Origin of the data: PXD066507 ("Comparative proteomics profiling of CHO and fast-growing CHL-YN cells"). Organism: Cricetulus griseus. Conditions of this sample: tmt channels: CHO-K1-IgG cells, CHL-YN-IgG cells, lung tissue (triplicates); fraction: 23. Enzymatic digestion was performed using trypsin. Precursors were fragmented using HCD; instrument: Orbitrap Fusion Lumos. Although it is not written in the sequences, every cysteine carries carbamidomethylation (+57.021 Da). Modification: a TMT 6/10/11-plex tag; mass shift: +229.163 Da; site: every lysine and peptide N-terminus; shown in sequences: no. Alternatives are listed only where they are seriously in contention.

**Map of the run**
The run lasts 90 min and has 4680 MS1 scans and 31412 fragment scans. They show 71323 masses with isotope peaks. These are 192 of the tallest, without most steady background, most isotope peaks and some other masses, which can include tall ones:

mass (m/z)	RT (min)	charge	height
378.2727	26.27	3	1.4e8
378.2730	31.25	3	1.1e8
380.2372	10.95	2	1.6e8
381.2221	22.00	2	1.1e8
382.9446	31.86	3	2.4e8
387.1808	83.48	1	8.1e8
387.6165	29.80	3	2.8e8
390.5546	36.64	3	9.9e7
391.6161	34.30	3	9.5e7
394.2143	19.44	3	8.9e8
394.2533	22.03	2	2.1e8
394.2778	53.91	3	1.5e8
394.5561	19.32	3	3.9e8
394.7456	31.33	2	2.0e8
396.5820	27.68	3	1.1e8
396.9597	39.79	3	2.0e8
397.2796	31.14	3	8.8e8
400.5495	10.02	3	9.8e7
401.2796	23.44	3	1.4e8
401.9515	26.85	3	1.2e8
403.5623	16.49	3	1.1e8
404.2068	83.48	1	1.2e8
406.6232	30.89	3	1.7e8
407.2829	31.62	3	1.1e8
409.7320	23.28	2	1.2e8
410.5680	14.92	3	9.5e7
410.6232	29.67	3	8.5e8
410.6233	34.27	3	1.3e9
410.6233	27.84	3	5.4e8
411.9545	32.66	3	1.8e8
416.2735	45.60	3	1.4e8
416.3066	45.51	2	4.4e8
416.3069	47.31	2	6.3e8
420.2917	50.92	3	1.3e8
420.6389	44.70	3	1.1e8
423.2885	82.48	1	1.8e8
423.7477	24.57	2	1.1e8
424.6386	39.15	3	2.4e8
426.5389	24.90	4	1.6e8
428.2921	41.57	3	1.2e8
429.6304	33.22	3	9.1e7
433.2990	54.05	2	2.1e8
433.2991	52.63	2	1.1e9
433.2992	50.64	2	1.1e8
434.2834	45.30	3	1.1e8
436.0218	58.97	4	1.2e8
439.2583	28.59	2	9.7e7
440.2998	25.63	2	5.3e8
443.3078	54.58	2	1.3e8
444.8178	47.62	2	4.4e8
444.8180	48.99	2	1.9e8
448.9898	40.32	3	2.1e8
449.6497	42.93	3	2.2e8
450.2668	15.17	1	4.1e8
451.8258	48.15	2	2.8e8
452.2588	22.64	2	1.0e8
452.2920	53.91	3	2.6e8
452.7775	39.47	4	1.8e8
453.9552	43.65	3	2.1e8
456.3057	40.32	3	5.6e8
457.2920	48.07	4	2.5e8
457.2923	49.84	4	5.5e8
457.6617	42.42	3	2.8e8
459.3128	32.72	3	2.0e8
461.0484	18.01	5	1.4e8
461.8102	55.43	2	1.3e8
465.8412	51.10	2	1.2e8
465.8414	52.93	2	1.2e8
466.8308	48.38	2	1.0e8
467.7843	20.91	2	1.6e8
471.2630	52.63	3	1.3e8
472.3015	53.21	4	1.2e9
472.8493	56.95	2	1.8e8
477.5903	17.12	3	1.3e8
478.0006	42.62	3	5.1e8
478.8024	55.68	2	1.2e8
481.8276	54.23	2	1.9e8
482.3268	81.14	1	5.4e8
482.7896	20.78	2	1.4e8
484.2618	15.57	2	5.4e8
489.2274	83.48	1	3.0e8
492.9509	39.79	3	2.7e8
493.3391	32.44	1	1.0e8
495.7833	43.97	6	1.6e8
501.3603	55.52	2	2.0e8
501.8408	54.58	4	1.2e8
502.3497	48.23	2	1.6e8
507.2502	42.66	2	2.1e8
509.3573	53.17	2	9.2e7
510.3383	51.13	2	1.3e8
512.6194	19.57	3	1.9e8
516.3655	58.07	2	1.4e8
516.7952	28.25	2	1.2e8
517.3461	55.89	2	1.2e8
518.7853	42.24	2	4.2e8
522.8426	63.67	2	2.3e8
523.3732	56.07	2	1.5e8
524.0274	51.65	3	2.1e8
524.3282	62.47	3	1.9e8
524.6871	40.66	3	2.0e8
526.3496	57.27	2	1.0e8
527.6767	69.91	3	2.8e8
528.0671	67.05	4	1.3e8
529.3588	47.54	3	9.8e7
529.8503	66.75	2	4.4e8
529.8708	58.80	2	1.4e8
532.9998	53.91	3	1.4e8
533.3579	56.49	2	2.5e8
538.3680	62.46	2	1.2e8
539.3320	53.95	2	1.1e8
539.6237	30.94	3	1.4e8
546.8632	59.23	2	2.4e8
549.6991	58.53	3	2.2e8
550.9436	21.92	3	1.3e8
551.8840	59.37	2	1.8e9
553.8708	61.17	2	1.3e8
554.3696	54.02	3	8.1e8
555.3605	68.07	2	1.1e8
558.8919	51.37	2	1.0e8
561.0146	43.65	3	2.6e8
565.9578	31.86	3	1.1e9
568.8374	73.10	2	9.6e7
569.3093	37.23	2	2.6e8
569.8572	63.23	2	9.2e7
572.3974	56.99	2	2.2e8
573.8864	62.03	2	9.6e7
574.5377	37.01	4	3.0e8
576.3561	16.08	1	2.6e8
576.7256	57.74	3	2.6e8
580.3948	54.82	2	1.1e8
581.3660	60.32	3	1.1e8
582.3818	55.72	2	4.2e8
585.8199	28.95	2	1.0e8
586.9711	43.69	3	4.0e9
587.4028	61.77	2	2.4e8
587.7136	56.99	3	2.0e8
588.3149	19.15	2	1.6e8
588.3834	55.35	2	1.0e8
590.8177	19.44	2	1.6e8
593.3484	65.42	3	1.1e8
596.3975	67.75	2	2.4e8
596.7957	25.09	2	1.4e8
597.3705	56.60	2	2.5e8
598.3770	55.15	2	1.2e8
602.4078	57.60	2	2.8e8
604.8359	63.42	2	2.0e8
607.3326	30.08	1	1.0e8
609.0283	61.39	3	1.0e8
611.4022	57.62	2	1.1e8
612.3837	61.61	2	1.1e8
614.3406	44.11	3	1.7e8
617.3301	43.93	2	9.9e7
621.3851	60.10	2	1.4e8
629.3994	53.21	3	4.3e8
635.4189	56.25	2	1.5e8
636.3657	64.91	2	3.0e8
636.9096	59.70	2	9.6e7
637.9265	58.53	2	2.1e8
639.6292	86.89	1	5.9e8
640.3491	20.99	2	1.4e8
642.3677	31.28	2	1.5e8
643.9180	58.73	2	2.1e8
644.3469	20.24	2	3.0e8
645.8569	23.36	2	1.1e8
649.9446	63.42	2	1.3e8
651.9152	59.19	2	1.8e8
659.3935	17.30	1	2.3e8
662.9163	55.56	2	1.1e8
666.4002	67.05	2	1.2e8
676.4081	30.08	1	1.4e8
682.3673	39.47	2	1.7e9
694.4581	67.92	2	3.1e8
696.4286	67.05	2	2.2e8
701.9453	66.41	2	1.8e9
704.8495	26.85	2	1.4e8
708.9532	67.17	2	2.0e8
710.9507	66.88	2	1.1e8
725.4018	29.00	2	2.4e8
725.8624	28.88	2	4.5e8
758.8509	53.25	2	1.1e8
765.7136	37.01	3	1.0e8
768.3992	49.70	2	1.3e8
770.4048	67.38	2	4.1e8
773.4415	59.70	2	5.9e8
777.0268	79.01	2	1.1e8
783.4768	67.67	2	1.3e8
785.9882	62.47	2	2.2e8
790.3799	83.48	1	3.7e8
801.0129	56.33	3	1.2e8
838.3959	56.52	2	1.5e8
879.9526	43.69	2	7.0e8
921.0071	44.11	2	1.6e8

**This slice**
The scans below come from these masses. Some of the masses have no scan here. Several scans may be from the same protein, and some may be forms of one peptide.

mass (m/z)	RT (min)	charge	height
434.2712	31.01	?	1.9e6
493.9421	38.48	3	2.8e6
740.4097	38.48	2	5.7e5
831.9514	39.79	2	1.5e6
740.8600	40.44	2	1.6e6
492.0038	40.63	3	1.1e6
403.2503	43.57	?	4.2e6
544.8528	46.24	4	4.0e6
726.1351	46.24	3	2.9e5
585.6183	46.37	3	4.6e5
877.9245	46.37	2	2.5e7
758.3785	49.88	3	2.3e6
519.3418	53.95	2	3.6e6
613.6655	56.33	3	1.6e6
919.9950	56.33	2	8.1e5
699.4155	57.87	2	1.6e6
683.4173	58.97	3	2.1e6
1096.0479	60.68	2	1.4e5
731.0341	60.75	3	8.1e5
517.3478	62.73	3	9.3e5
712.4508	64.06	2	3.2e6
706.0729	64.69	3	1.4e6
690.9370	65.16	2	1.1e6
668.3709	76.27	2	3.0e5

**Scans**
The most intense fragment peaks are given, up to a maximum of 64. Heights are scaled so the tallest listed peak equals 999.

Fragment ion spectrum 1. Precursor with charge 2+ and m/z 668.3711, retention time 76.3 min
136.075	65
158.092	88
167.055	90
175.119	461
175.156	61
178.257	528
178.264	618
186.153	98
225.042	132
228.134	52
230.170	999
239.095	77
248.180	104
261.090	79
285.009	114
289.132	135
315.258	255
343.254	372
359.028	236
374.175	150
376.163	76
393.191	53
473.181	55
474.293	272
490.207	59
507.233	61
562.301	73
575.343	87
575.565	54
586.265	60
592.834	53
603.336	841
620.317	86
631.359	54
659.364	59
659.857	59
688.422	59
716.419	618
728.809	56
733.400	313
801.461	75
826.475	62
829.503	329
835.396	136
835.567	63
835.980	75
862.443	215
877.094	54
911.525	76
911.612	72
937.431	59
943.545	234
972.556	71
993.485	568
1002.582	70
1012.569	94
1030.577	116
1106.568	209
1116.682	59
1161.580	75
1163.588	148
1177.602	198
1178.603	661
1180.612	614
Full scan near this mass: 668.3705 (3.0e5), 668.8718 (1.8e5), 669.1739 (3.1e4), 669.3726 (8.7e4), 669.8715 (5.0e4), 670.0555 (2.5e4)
Likeliest peptide: LMEILNSMR
Assignment confidence: very strong, 99%
Ions assigned:
ion	m/z
intact tag	230.170
b3+	603.336
b4+	716.419
y8+	993.485
y1+	175.119
b1+	343.254
b5+	829.503
y6+	733.400
b2+	474.293
a1+	315.258
b6+	943.545
y7+	862.443
internal MEI	374.175
y2-NH3+	289.132
b7+	1030.577
b7-H2O+	1012.569
y1-NH3+	158.092
a3+	575.343
y5+	620.317
internal ME	261.090
y3-NH3+	376.163
a7+	1002.582
y4+	507.233
a4+	688.422
y4-NH3+	490.207
precursor-H2O++	659.364
precursor-NH3++	659.857
y3+	393.191
internal LN	228.134

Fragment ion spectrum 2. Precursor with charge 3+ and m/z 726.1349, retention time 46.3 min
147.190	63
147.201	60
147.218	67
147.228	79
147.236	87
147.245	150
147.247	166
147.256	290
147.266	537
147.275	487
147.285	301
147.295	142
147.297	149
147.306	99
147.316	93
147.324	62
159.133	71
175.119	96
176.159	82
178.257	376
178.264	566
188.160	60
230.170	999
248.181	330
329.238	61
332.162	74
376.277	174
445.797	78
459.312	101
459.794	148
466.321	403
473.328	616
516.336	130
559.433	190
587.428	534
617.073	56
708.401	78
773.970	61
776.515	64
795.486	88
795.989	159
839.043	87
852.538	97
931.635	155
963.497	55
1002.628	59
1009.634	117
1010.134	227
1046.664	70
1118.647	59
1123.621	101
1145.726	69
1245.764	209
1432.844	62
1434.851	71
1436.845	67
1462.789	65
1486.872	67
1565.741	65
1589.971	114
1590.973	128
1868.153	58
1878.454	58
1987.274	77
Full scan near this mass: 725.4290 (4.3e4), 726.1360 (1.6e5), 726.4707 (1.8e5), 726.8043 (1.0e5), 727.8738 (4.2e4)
Likeliest peptide: KPYAIVDTKPK
Assignment confidence: very strong, 99%
Ions assigned:
ion	m/z
intact tag	230.170
y2+	473.328
b1+	587.428
y4++	466.321
b7+	1245.764
a1+	559.433
y1+	376.277
y10++ isotope	795.989
y4+	931.635
b4++	459.794
b5++	516.336
y10+ isotope	1590.973
y10+	1589.971
b9++	852.538
y10++	795.486
internal PYA	332.162
y5+	1046.664
y6+	1145.726

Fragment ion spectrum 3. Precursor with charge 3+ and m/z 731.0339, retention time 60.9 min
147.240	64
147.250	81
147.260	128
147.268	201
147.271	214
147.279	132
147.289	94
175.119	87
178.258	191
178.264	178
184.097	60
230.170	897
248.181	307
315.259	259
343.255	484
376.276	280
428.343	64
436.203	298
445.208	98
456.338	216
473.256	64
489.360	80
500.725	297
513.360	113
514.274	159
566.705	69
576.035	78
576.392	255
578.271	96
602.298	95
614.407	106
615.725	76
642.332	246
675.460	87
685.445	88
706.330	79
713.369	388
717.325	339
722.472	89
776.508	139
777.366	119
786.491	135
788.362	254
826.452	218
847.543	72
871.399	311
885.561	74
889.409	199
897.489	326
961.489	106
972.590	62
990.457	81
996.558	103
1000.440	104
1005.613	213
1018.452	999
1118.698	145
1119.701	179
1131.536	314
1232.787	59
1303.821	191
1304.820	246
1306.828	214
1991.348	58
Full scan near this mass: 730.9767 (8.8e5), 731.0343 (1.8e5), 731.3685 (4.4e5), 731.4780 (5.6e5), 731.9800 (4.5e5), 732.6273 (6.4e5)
Likeliest peptide: NEEDATELVALAQAM[Oxidation]NAR
Assignment confidence: very strong, 99%
Ions assigned:
ion	m/z
b7+	1018.452
intact tag	230.170
y7-CH4SO+	713.369
b4+	717.325
y9-CH4SO+	897.489
b8+	1131.536
b6-H2O+	871.399
b5+	788.362
y6-CH4SO+	642.332
y8-CH4SO+	826.452
b6+	889.409
y5-CH4SO+	514.274
y7+	777.366
y9+	961.489
b7-H2O+	1000.440
y10-CH4SO+	996.558
y5+	578.271
b3+	602.298
y1+	175.119
a7+	990.457
y6+	706.330
b2+	473.256
Likely interfering peptide: LIGTATVSLK [z=2] - y1+ 376.276, b2+ 456.338, y2+ 489.360, b3+ 513.360, y3+ 576.392, b4+ 614.407, y4+ 675.460, b5+ 685.445, y5+ 776.508, b6+ 786.491, y6+ 847.543, b7+ 885.561, b8+ 972.590, y8+ 1005.613, y9+ 1118.698

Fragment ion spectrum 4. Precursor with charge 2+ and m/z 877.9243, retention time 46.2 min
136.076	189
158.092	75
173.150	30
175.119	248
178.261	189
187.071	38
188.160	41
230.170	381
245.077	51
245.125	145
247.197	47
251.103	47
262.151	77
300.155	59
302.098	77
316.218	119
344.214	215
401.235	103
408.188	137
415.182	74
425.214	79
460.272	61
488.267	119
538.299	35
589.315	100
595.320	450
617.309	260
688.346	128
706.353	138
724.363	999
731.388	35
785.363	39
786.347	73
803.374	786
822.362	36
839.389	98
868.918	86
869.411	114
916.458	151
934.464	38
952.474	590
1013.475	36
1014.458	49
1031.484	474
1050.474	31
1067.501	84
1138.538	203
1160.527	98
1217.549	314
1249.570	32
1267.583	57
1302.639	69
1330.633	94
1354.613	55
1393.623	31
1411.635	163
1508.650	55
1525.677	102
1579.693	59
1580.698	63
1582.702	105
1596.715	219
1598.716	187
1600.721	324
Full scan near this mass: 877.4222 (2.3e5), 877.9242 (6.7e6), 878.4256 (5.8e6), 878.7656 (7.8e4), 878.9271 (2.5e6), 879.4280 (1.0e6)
Likeliest peptide: NGSEADIDEGLYSR
Assignment confidence: very strong, 99%
Ions assigned:
ion	m/z
y6+	724.363
b6+	803.374
y8+	952.474
b8+	1031.484
y5+	595.320
intact tag	230.170
b10+	1217.549
b4+	617.309
y1+	175.119
b1+	344.214
y10+	1138.538
imm Y	136.076
y13+	1411.635
b7+	916.458
y2-NH3+	245.125
y6-H2O+	706.353
y3-NH3+	408.188
b5+	688.346
b3+	488.267
a1+	316.218
precursor-NH3++	869.411
b2+	401.235
a4+	589.315
b9+	1160.527
y7+	839.389
b11+	1330.633
precursor-H2O++	868.918
y9+	1067.501
y3+	425.214
internal DEG	302.098
y2+	262.151
y1-NH3+	158.092
internal ADID	415.182
b6-NH3+	786.347
a11+	1302.639
a3+	460.272
internal ADI	300.155
y11+	1267.583
y12+	1354.613
internal DE	245.077
b8-NH3+	1014.458
internal YS	251.103
b6-H2O+	785.363
y8-H2O+	934.464
internal AD	187.071
b8-H2O+	1013.475
y7-NH3+	822.362
y4+	538.299
y11-H2O+	1249.570
y9-NH3+	1050.474
y13-H2O+	1393.623

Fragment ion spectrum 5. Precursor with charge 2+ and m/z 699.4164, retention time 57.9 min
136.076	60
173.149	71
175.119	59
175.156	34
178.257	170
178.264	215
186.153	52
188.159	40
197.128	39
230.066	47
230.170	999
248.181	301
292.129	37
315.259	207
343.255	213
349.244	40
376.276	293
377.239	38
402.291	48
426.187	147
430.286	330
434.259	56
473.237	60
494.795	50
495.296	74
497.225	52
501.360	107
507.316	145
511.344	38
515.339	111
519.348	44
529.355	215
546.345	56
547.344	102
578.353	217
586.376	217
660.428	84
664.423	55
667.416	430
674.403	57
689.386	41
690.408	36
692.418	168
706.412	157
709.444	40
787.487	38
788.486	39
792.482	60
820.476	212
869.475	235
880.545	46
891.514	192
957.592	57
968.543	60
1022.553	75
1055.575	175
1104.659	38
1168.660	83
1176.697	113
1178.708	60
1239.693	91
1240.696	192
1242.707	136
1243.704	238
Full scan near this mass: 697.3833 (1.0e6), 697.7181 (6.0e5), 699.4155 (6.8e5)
Likeliest peptide: LSVYQAMK
Assignment confidence: very strong, 99%
Ions assigned:
ion	m/z
intact tag	230.170
b2+	430.286
y1+	376.276
y5+	869.475
y3+	578.353
b3+	529.355
b1+	343.255
b5+	820.476
a1+	315.259
b6+	891.514
y7+	1055.575
b4+	692.418
y4+	706.412
y2+	507.316
a3+	501.360
b7+	1022.553
imm Y	136.076
y6+	968.543
a5+	792.482
b4-H2O+	674.403
a4+	664.423
a2+	402.291
y4-NH3+	689.386
b3-H2O+	511.344
internal YQ	292.129
precursor-H2O++	690.408

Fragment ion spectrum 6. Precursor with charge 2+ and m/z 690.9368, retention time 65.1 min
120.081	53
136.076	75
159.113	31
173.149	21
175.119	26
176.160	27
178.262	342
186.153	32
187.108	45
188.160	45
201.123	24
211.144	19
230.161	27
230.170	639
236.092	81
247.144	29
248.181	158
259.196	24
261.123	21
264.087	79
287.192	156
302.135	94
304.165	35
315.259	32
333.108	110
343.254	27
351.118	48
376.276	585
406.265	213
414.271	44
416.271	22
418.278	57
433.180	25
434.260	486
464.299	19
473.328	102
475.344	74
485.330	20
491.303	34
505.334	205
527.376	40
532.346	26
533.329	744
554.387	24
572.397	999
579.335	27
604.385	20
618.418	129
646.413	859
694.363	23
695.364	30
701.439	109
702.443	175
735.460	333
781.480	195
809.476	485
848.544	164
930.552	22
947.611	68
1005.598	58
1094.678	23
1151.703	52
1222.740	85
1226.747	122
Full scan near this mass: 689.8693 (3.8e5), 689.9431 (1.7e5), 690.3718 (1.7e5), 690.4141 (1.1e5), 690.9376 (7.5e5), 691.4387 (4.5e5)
Likeliest peptide: GFVLYPVK
Assignment confidence: very strong, 99%
Ions assigned:
ion	m/z
y3+	572.397
b4+	646.413
b3+	533.329
intact tag	230.170
y1+	376.276
b2+	434.260
b5+	809.476
y4+	735.460
a2+	406.265
a3+	505.334
a5+	781.480
y5+	848.544
b1+	287.192
a4+	618.418
imm Y	136.076
y2+	475.344
y6+	947.611
b7+	1005.598
imm F	120.081
internal FV	247.144
y3-H2O+	554.387
a1+	259.196
y7+	1094.678
internal YP	261.123

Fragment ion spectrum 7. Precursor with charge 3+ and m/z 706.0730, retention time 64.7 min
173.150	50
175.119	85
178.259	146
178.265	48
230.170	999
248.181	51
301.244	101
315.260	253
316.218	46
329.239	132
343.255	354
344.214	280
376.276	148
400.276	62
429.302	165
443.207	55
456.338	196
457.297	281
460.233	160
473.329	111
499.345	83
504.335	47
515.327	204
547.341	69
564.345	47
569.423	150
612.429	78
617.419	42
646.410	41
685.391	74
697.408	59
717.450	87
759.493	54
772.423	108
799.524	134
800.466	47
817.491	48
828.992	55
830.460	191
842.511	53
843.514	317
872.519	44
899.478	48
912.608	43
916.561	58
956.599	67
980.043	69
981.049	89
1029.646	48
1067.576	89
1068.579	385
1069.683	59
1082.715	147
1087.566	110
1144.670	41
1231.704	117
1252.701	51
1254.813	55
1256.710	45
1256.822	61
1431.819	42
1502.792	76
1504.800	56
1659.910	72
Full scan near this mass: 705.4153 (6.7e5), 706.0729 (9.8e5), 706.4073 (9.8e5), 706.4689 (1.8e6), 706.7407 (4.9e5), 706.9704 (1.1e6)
Likeliest peptide: NIPMSISDIVKPGMR
Assignment confidence: very strong, 99%
Ions assigned:
ion	m/z
intact tag	230.170
b2+	457.297
b1+	344.214
y7++	515.327
y13++	830.460
a2+	429.302
y4+	460.233
y9+	1231.704
b8+	1087.566
b5+	772.423
y1+	175.119
b4+	685.391
y13+	1659.910
y6+	916.561
y4-NH3+	443.207
b11++	828.992
y7+	1029.646
y5+	817.491
y5-NH3+	800.466
a1+	316.218
y11+	1431.819
y8+	1144.670
Likely interfering peptide: GLVLPVGGIK [z=2] - y1+ 376.276, b2+ 400.276, b3+ 499.345, b4+ 612.429, y6+ 799.524, y7+ 912.608

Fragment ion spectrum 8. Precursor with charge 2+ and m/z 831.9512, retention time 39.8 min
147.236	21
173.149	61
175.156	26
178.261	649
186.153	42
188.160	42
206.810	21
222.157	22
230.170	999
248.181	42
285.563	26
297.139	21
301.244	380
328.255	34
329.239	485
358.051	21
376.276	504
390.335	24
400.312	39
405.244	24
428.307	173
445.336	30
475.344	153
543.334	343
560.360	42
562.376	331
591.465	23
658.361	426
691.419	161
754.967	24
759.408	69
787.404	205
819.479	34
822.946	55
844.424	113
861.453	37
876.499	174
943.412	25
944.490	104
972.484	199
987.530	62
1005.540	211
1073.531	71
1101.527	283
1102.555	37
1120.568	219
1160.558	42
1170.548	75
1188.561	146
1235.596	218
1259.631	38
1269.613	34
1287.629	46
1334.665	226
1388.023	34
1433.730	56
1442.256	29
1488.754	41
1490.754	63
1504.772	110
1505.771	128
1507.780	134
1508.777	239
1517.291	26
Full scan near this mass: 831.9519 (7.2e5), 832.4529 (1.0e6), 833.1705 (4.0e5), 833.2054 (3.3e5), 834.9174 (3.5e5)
Likeliest peptide: VVDDEGQESVK
Assignment confidence: very strong, 99%
Ions assigned:
ion	m/z
intact tag	230.170
y1+	376.276
b1+	329.239
b4+	658.361
a1+	301.244
b3+	543.334
y3+	562.376
b8+	1101.527
y10+	1334.665
y8+	1120.568
y9+	1235.596
y7+	1005.540
b5+	787.404
b7+	972.484
y6+	876.499
b2+	428.307
y4+	691.419
y2+	475.344
b9+	1188.561
b6+	844.424
a7+	944.490
b9-H2O+	1170.548
a8+	1073.531
a5+	759.408
y7-H2O+	987.530
precursor-H2O++	822.946
b10+	1287.629
a9+	1160.558
a2+	400.312
a10+	1259.631
y8-H2O+	1102.555
b10-H2O+	1269.613
y5+	819.479

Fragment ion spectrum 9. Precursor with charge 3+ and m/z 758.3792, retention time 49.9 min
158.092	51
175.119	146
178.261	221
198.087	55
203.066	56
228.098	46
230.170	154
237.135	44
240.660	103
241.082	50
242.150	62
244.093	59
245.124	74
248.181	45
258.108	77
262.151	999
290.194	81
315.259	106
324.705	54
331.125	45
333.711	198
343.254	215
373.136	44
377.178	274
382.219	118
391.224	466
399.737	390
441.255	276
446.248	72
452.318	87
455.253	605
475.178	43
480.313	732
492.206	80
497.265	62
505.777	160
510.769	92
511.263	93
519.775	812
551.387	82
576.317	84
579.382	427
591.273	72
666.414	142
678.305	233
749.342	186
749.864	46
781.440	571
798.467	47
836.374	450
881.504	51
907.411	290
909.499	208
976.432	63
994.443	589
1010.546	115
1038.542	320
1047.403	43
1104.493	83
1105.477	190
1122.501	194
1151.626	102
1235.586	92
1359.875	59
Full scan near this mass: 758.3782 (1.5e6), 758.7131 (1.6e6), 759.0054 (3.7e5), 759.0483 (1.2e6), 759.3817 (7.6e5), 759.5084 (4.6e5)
Likeliest peptide: IHVSDQELQSASASVDDSR
Assignment confidence: very strong, 99%
Ions assigned:
ion	m/z
y2+	262.151
b7++	519.775
b2+	480.313
b6++	455.253
y10+	994.443
b5+	781.440
b5++	391.224
y8+	836.374
b3+	579.382
b7+	1038.542
y9+	907.411
y3+	377.178
y6+	678.305
b1+	343.254
b6+	909.499
b4++	333.711
y11+	1122.501
y11-NH3+	1105.477
y7+	749.342
intact tag	230.170
y1+	175.119
b4+	666.414
b5-H2O++	382.219
a7+	1010.546
a1+	315.259
b2++	240.660
b8+	1151.626
b7-NH3++	511.263
b7-H2O++	510.769
y12+	1235.586
a2+	452.318
b8++	576.317
y11-H2O+	1104.493
a3+	551.387
b3++	290.194
y4+	492.206
internal QE	258.108
y2-NH3+	245.124
y5+	591.273
b6-H2O++	446.248
y10-H2O+	976.432
internal LQ	242.150
internal DQ	244.093
internal SD	203.066
b4-H2O++	324.705
y1-NH3+	158.092
a6+	881.504
internal SDQ	331.125
internal DQE	373.136
internal HV	237.135
y4-NH3+	475.178

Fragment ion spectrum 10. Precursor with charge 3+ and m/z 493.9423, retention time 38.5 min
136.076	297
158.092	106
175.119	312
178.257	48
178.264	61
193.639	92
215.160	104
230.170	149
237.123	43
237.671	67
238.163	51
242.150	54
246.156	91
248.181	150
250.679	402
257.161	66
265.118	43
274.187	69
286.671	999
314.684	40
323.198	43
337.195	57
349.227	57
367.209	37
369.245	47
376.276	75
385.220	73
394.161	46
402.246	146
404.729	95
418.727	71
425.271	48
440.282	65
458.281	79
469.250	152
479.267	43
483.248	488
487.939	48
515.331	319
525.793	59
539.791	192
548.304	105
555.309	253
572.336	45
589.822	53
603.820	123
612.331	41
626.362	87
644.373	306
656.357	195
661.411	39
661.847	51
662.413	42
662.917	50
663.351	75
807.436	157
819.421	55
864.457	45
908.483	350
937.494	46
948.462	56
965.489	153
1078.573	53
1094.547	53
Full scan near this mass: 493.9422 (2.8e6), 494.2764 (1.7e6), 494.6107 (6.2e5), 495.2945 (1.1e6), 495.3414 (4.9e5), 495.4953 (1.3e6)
Likeliest peptide: RADTYELQVR
Assignment confidence: very strong, 99%
Ions assigned:
ion	m/z
b3++	286.671
b6++	483.248
y7+	908.483
y4+	515.331
y1+	175.119
y5+	644.373
imm Y	136.076
b3-NH3+	555.309
b4-NH3+	656.357
b7++	539.791
y6+	807.436
b6+	965.489
intact tag	230.170
y3+	402.246
b8++	603.820
y1-NH3+	158.092
b1++	193.639
y5-H2O+	626.362
y3-NH3+	385.220
b5++	418.727
y2+	274.187
y2-NH3+	257.161
b2-NH3+	440.282
b4++	337.195
b6-NH3+	948.462
b5-NH3+	819.421
internal LQ	242.150
y9+	1094.547
b7+	1078.573
precursor-H2O+++	487.939
a6+	937.494
internal TYE	394.161
b3+	572.336
internal TY	265.118
internal TY-CO	237.123

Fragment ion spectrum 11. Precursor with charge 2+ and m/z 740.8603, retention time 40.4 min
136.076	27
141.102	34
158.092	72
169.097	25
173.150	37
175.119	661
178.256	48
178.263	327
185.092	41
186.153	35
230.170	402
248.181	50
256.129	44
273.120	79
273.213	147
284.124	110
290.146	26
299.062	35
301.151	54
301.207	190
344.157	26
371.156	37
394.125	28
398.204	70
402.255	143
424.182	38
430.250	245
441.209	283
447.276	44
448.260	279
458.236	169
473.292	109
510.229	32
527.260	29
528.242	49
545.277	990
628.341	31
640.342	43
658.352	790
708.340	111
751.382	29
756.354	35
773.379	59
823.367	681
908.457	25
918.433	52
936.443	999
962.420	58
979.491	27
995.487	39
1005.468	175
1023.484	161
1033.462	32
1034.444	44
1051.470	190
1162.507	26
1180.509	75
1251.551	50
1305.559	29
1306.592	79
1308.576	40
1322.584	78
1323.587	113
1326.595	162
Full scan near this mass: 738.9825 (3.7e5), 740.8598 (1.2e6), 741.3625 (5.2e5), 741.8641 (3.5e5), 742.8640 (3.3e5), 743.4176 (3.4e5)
Likeliest peptide: AEN[Deamidated]YDISPADR
Assignment confidence: very strong, 99%
Ions assigned:
ion	m/z
b6+	936.443
b3+	545.277
y6+	658.352
b5+	823.367
y1+	175.119
intact tag	230.170
y4-NH3+	441.209
b2+	430.250
b1+	301.207
y9+	1051.470
b7-H2O+	1005.468
y4+	458.236
b7+	1023.484
a1+	273.213
a2+	402.255
b4+	708.340
internal PAD	284.124
b10+	1306.592
y2-NH3+	273.120
y10+	1180.509
y1-NH3+	158.092
y7+	773.379
b6-H2O+	918.433
internal SPA	256.129
y9-NH3+	1034.444
y6-H2O+	640.342
internal SP	185.092
a7+	995.487
internal SPAD	371.156
y7-NH3+	756.354
internal PA-CO	141.102
y9-H2O+	1033.462
internal N[Deamidated]YD	394.125
imm Y	136.076
y3-NH3+	344.157
y2+	290.146
y10-H2O+	1162.507
a6+	908.457
internal PA	169.097

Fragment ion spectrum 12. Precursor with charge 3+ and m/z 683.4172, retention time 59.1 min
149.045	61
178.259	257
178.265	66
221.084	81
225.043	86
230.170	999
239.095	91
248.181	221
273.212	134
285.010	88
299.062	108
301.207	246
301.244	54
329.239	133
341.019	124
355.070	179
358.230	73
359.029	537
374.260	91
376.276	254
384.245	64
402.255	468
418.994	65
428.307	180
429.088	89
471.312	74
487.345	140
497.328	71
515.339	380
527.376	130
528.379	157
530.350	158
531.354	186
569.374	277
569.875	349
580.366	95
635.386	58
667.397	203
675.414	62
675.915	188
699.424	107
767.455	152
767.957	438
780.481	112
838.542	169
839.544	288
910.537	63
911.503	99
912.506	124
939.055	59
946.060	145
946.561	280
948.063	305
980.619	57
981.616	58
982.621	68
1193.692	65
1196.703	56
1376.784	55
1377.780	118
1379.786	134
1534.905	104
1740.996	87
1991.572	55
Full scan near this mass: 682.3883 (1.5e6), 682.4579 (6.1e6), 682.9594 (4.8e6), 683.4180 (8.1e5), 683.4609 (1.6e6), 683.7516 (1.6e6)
Likeliest peptide: ATLPSPDKLSGFK
Assignment confidence: very strong, 99%
Ions assigned:
ion	m/z
intact tag	230.170
b2+	402.255
b3+	515.339
y6++ isotope	569.875
y6++	569.374
y1+	376.276
b1+	301.207
y4+	667.397
y10++	767.455
a3+	487.345
a1+	273.212
y5+	780.481
b5+	699.424
b7+	911.503
y3+	580.366
a2+	374.260
b3-H2O+	497.328
b2-H2O+	384.245
y8++	675.414

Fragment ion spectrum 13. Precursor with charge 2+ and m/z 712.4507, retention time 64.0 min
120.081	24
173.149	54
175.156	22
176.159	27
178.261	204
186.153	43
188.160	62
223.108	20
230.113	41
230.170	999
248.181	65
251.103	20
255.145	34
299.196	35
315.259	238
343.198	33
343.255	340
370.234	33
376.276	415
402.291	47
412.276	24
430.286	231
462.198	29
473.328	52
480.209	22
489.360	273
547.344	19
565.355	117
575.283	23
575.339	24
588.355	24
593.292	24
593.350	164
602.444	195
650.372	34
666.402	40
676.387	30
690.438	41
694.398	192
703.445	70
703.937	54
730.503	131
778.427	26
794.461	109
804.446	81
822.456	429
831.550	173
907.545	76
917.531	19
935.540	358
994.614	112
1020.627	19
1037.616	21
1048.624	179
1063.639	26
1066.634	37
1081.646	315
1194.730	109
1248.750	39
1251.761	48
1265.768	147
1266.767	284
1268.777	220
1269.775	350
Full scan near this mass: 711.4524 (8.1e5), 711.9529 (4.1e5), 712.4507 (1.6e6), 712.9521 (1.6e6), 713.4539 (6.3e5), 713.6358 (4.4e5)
Likeliest peptide: LSYTQLLK
Assignment confidence: very strong, 99%
Ions assigned:
ion	m/z
intact tag	230.170
b5+	822.456
y1+	376.276
b6+	935.540
b1+	343.255
y7+	1081.646
y2+	489.360
a1+	315.259
b2+	430.286
y3+	602.444
b4+	694.398
b7+	1048.624
y5+	831.550
b3+	593.350
y4+	730.503
a3+	565.355
y6+	994.614
a5+	794.461
b5-H2O+	804.446
a6+	907.545
precursor-H2O++	703.445
precursor-NH3++	703.937
a2+	402.291
internal TQ	230.113
a4+	666.402
internal TQL	343.198
b4-H2O+	676.387
y7-H2O+	1063.639
b2-H2O+	412.276
b3-H2O+	575.339
internal SYTQ	480.209
internal SY-CO	223.108
internal SY	251.103
a7+	1020.627
b6-H2O+	917.531

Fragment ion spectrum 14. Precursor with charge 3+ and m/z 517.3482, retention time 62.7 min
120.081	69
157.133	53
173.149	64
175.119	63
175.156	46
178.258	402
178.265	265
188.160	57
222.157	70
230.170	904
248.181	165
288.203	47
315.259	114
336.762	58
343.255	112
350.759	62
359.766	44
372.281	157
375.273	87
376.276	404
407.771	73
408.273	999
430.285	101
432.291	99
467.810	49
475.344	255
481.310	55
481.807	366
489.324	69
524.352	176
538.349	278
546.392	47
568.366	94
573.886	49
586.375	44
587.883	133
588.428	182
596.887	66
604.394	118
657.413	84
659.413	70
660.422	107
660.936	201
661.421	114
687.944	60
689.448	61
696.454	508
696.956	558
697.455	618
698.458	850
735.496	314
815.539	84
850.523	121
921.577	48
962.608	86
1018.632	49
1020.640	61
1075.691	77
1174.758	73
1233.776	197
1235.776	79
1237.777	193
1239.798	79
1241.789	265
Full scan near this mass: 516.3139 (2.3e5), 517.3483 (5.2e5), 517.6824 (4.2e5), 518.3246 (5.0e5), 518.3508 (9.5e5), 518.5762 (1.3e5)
Likeliest peptide: LKDFLVK
Assignment confidence: very strong, 99%
Ions assigned:
ion	m/z
b3++	408.273
intact tag	230.170
y1+	376.276
b4++	481.807
y4+	735.496
b5++	538.349
y2+	475.344
y3+	588.428
b6++	587.883
y5+	850.523
y6++	604.394
a1+	315.259
b1+	343.255
b4+	962.608
b3+	815.539
b5+	1075.691
b6+	1174.758
imm F	120.081
b2++	350.759

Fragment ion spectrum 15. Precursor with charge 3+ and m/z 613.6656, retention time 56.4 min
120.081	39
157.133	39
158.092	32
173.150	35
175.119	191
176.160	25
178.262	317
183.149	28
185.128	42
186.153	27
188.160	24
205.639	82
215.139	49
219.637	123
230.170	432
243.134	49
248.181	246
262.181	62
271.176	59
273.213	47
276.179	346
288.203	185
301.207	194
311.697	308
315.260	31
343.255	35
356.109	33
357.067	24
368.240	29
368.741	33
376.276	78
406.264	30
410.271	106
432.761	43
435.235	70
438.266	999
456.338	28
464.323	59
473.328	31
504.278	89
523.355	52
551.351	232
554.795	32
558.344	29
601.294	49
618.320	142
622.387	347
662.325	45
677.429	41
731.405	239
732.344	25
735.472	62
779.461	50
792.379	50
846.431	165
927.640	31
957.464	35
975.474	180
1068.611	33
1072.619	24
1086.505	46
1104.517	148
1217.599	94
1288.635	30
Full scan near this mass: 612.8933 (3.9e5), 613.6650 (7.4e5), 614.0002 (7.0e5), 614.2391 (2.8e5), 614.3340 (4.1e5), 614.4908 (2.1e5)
Likeliest peptide: AHLALEEDLNSEIR
Assignment confidence: very strong, 99%
Ions assigned:
ion	m/z
b2+	438.266
intact tag	230.170
b4+	622.387
b3++	276.179
b4++	311.697
y6+	731.405
b3+	551.351
b1+	301.207
y1+	175.119
y2+	288.203
y8+	975.474
y7+	846.431
y9+	1104.517
y5+	618.320
b2++	219.637
a2+	410.271
y10+	1217.599
y4+	504.278
b5+	735.472
y2-NH3+	271.176
a3+	523.355
y5-NH3+	601.294
internal LE	243.134
internal LE-CO	215.139
a1+	273.213
y9-H2O+	1086.505
b6++	432.761
internal LA	185.128
internal LA-CO	157.133
y8-H2O+	957.464
b8++	554.795
y1-NH3+	158.092
y11+	1288.635
b5++	368.240

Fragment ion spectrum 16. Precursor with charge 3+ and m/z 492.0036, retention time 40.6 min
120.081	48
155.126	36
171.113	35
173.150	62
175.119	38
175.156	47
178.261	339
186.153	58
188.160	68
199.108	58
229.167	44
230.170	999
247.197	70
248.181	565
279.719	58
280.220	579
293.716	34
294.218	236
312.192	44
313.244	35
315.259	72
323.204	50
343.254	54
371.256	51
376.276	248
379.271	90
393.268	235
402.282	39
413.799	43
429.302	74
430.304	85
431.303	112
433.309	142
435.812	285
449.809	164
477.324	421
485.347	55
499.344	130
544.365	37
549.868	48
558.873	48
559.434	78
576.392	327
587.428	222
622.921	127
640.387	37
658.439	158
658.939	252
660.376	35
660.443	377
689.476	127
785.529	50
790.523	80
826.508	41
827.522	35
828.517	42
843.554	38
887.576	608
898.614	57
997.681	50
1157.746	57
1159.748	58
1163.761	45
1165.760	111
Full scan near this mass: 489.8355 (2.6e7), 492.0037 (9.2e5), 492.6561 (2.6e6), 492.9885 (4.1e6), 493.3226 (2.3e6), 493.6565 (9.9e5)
Likeliest peptide: KPTIVTK
Assignment confidence: very strong, 99%
Ions assigned:
ion	m/z
intact tag	230.170
y6+	887.576
y2+	477.324
y3+	576.392
y1+	376.276
b1++	294.218
b3++	393.268
b1+	587.428
b4++	449.809
b5++	499.344
y4+	689.476
y5+	790.523
a1+	559.434
b4+	898.614
b3+	785.529
b5+	997.681
b6++	549.868
internal PTI	312.192

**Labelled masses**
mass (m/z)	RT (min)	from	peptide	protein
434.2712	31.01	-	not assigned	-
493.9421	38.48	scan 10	RADTYELQVR	Transcriptional regulator ATRX (A0A061HUQ5)
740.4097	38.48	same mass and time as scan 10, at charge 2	RADTYELQVR	Transcriptional regulator ATRX (A0A061HUQ5)
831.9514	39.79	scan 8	VVDDEGQESVK	Transcriptional regulator ATRX (A0A061HUQ5)
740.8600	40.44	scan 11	AEN[Deamidated]YDISPADR	Uba1
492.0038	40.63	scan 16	KPTIVTK	Transcriptional regulator ATRX (A0A061HUQ5)
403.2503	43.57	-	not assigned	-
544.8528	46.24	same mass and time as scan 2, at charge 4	KPYAIVDTKPK	Ndufb6
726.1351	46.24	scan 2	KPYAIVDTKPK	Ndufb6
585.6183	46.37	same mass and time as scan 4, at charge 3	NGSEADIDEGLYSR	Uba1
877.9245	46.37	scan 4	NGSEADIDEGLYSR	Uba1
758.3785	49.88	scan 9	IHVSDQELQSASASVDDSR	Uba1
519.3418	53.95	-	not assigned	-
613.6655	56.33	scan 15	AHLALEEDLNSEIR	Transcriptional regulator ATRX (A0A061HUQ5)
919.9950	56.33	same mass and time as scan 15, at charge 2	AHLALEEDLNSEIR	Transcriptional regulator ATRX (A0A061HUQ5)
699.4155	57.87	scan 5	LSVYQAMK	Plectin (A0A9J7JF18)
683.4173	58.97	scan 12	ATLPSPDKLSGFK	Uba1
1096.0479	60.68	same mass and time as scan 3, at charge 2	NEEDATELVALAQAM[Oxidation]NAR	Uba1
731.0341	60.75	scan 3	NEEDATELVALAQAM[Oxidation]NAR	Uba1
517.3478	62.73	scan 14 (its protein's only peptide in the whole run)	LKDFLVK	Polg2 (rests on one peptide)
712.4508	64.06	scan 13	LSYTQLLK	Plectin (A0A9J7JF18)
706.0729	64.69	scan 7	NIPMSISDIVKPGMR	Dnajb4
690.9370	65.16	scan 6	GFVLYPVK	Polr2g
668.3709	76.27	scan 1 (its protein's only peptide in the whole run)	LMEILNSMR	Ctif (rests on one peptide)

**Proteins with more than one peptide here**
- Scans 3, 4, 9, 11 and 12: 5 peptides of Ubiquitin-like modifier-activating enzyme 1 (Uba1, G3IBG3). These scans cover residues 44-57, 351-368, 807-825, 831-843 and 870-880 of its 1058 residues.
- Scans 5 and 13: 2 peptides of Plectin (LOC113834516, A0A9J7JF18). These scans cover residues 3995-4002 and 4087-4094 of its 4687 residues.
- Scans 8, 10, 15 and 16: 4 peptides of Transcriptional regulator ATRX (H671_xg20278, A0A061HUQ5). These scans cover residues 139-148, 477-483, 799-812 and 1241-1251 of its 2838 residues.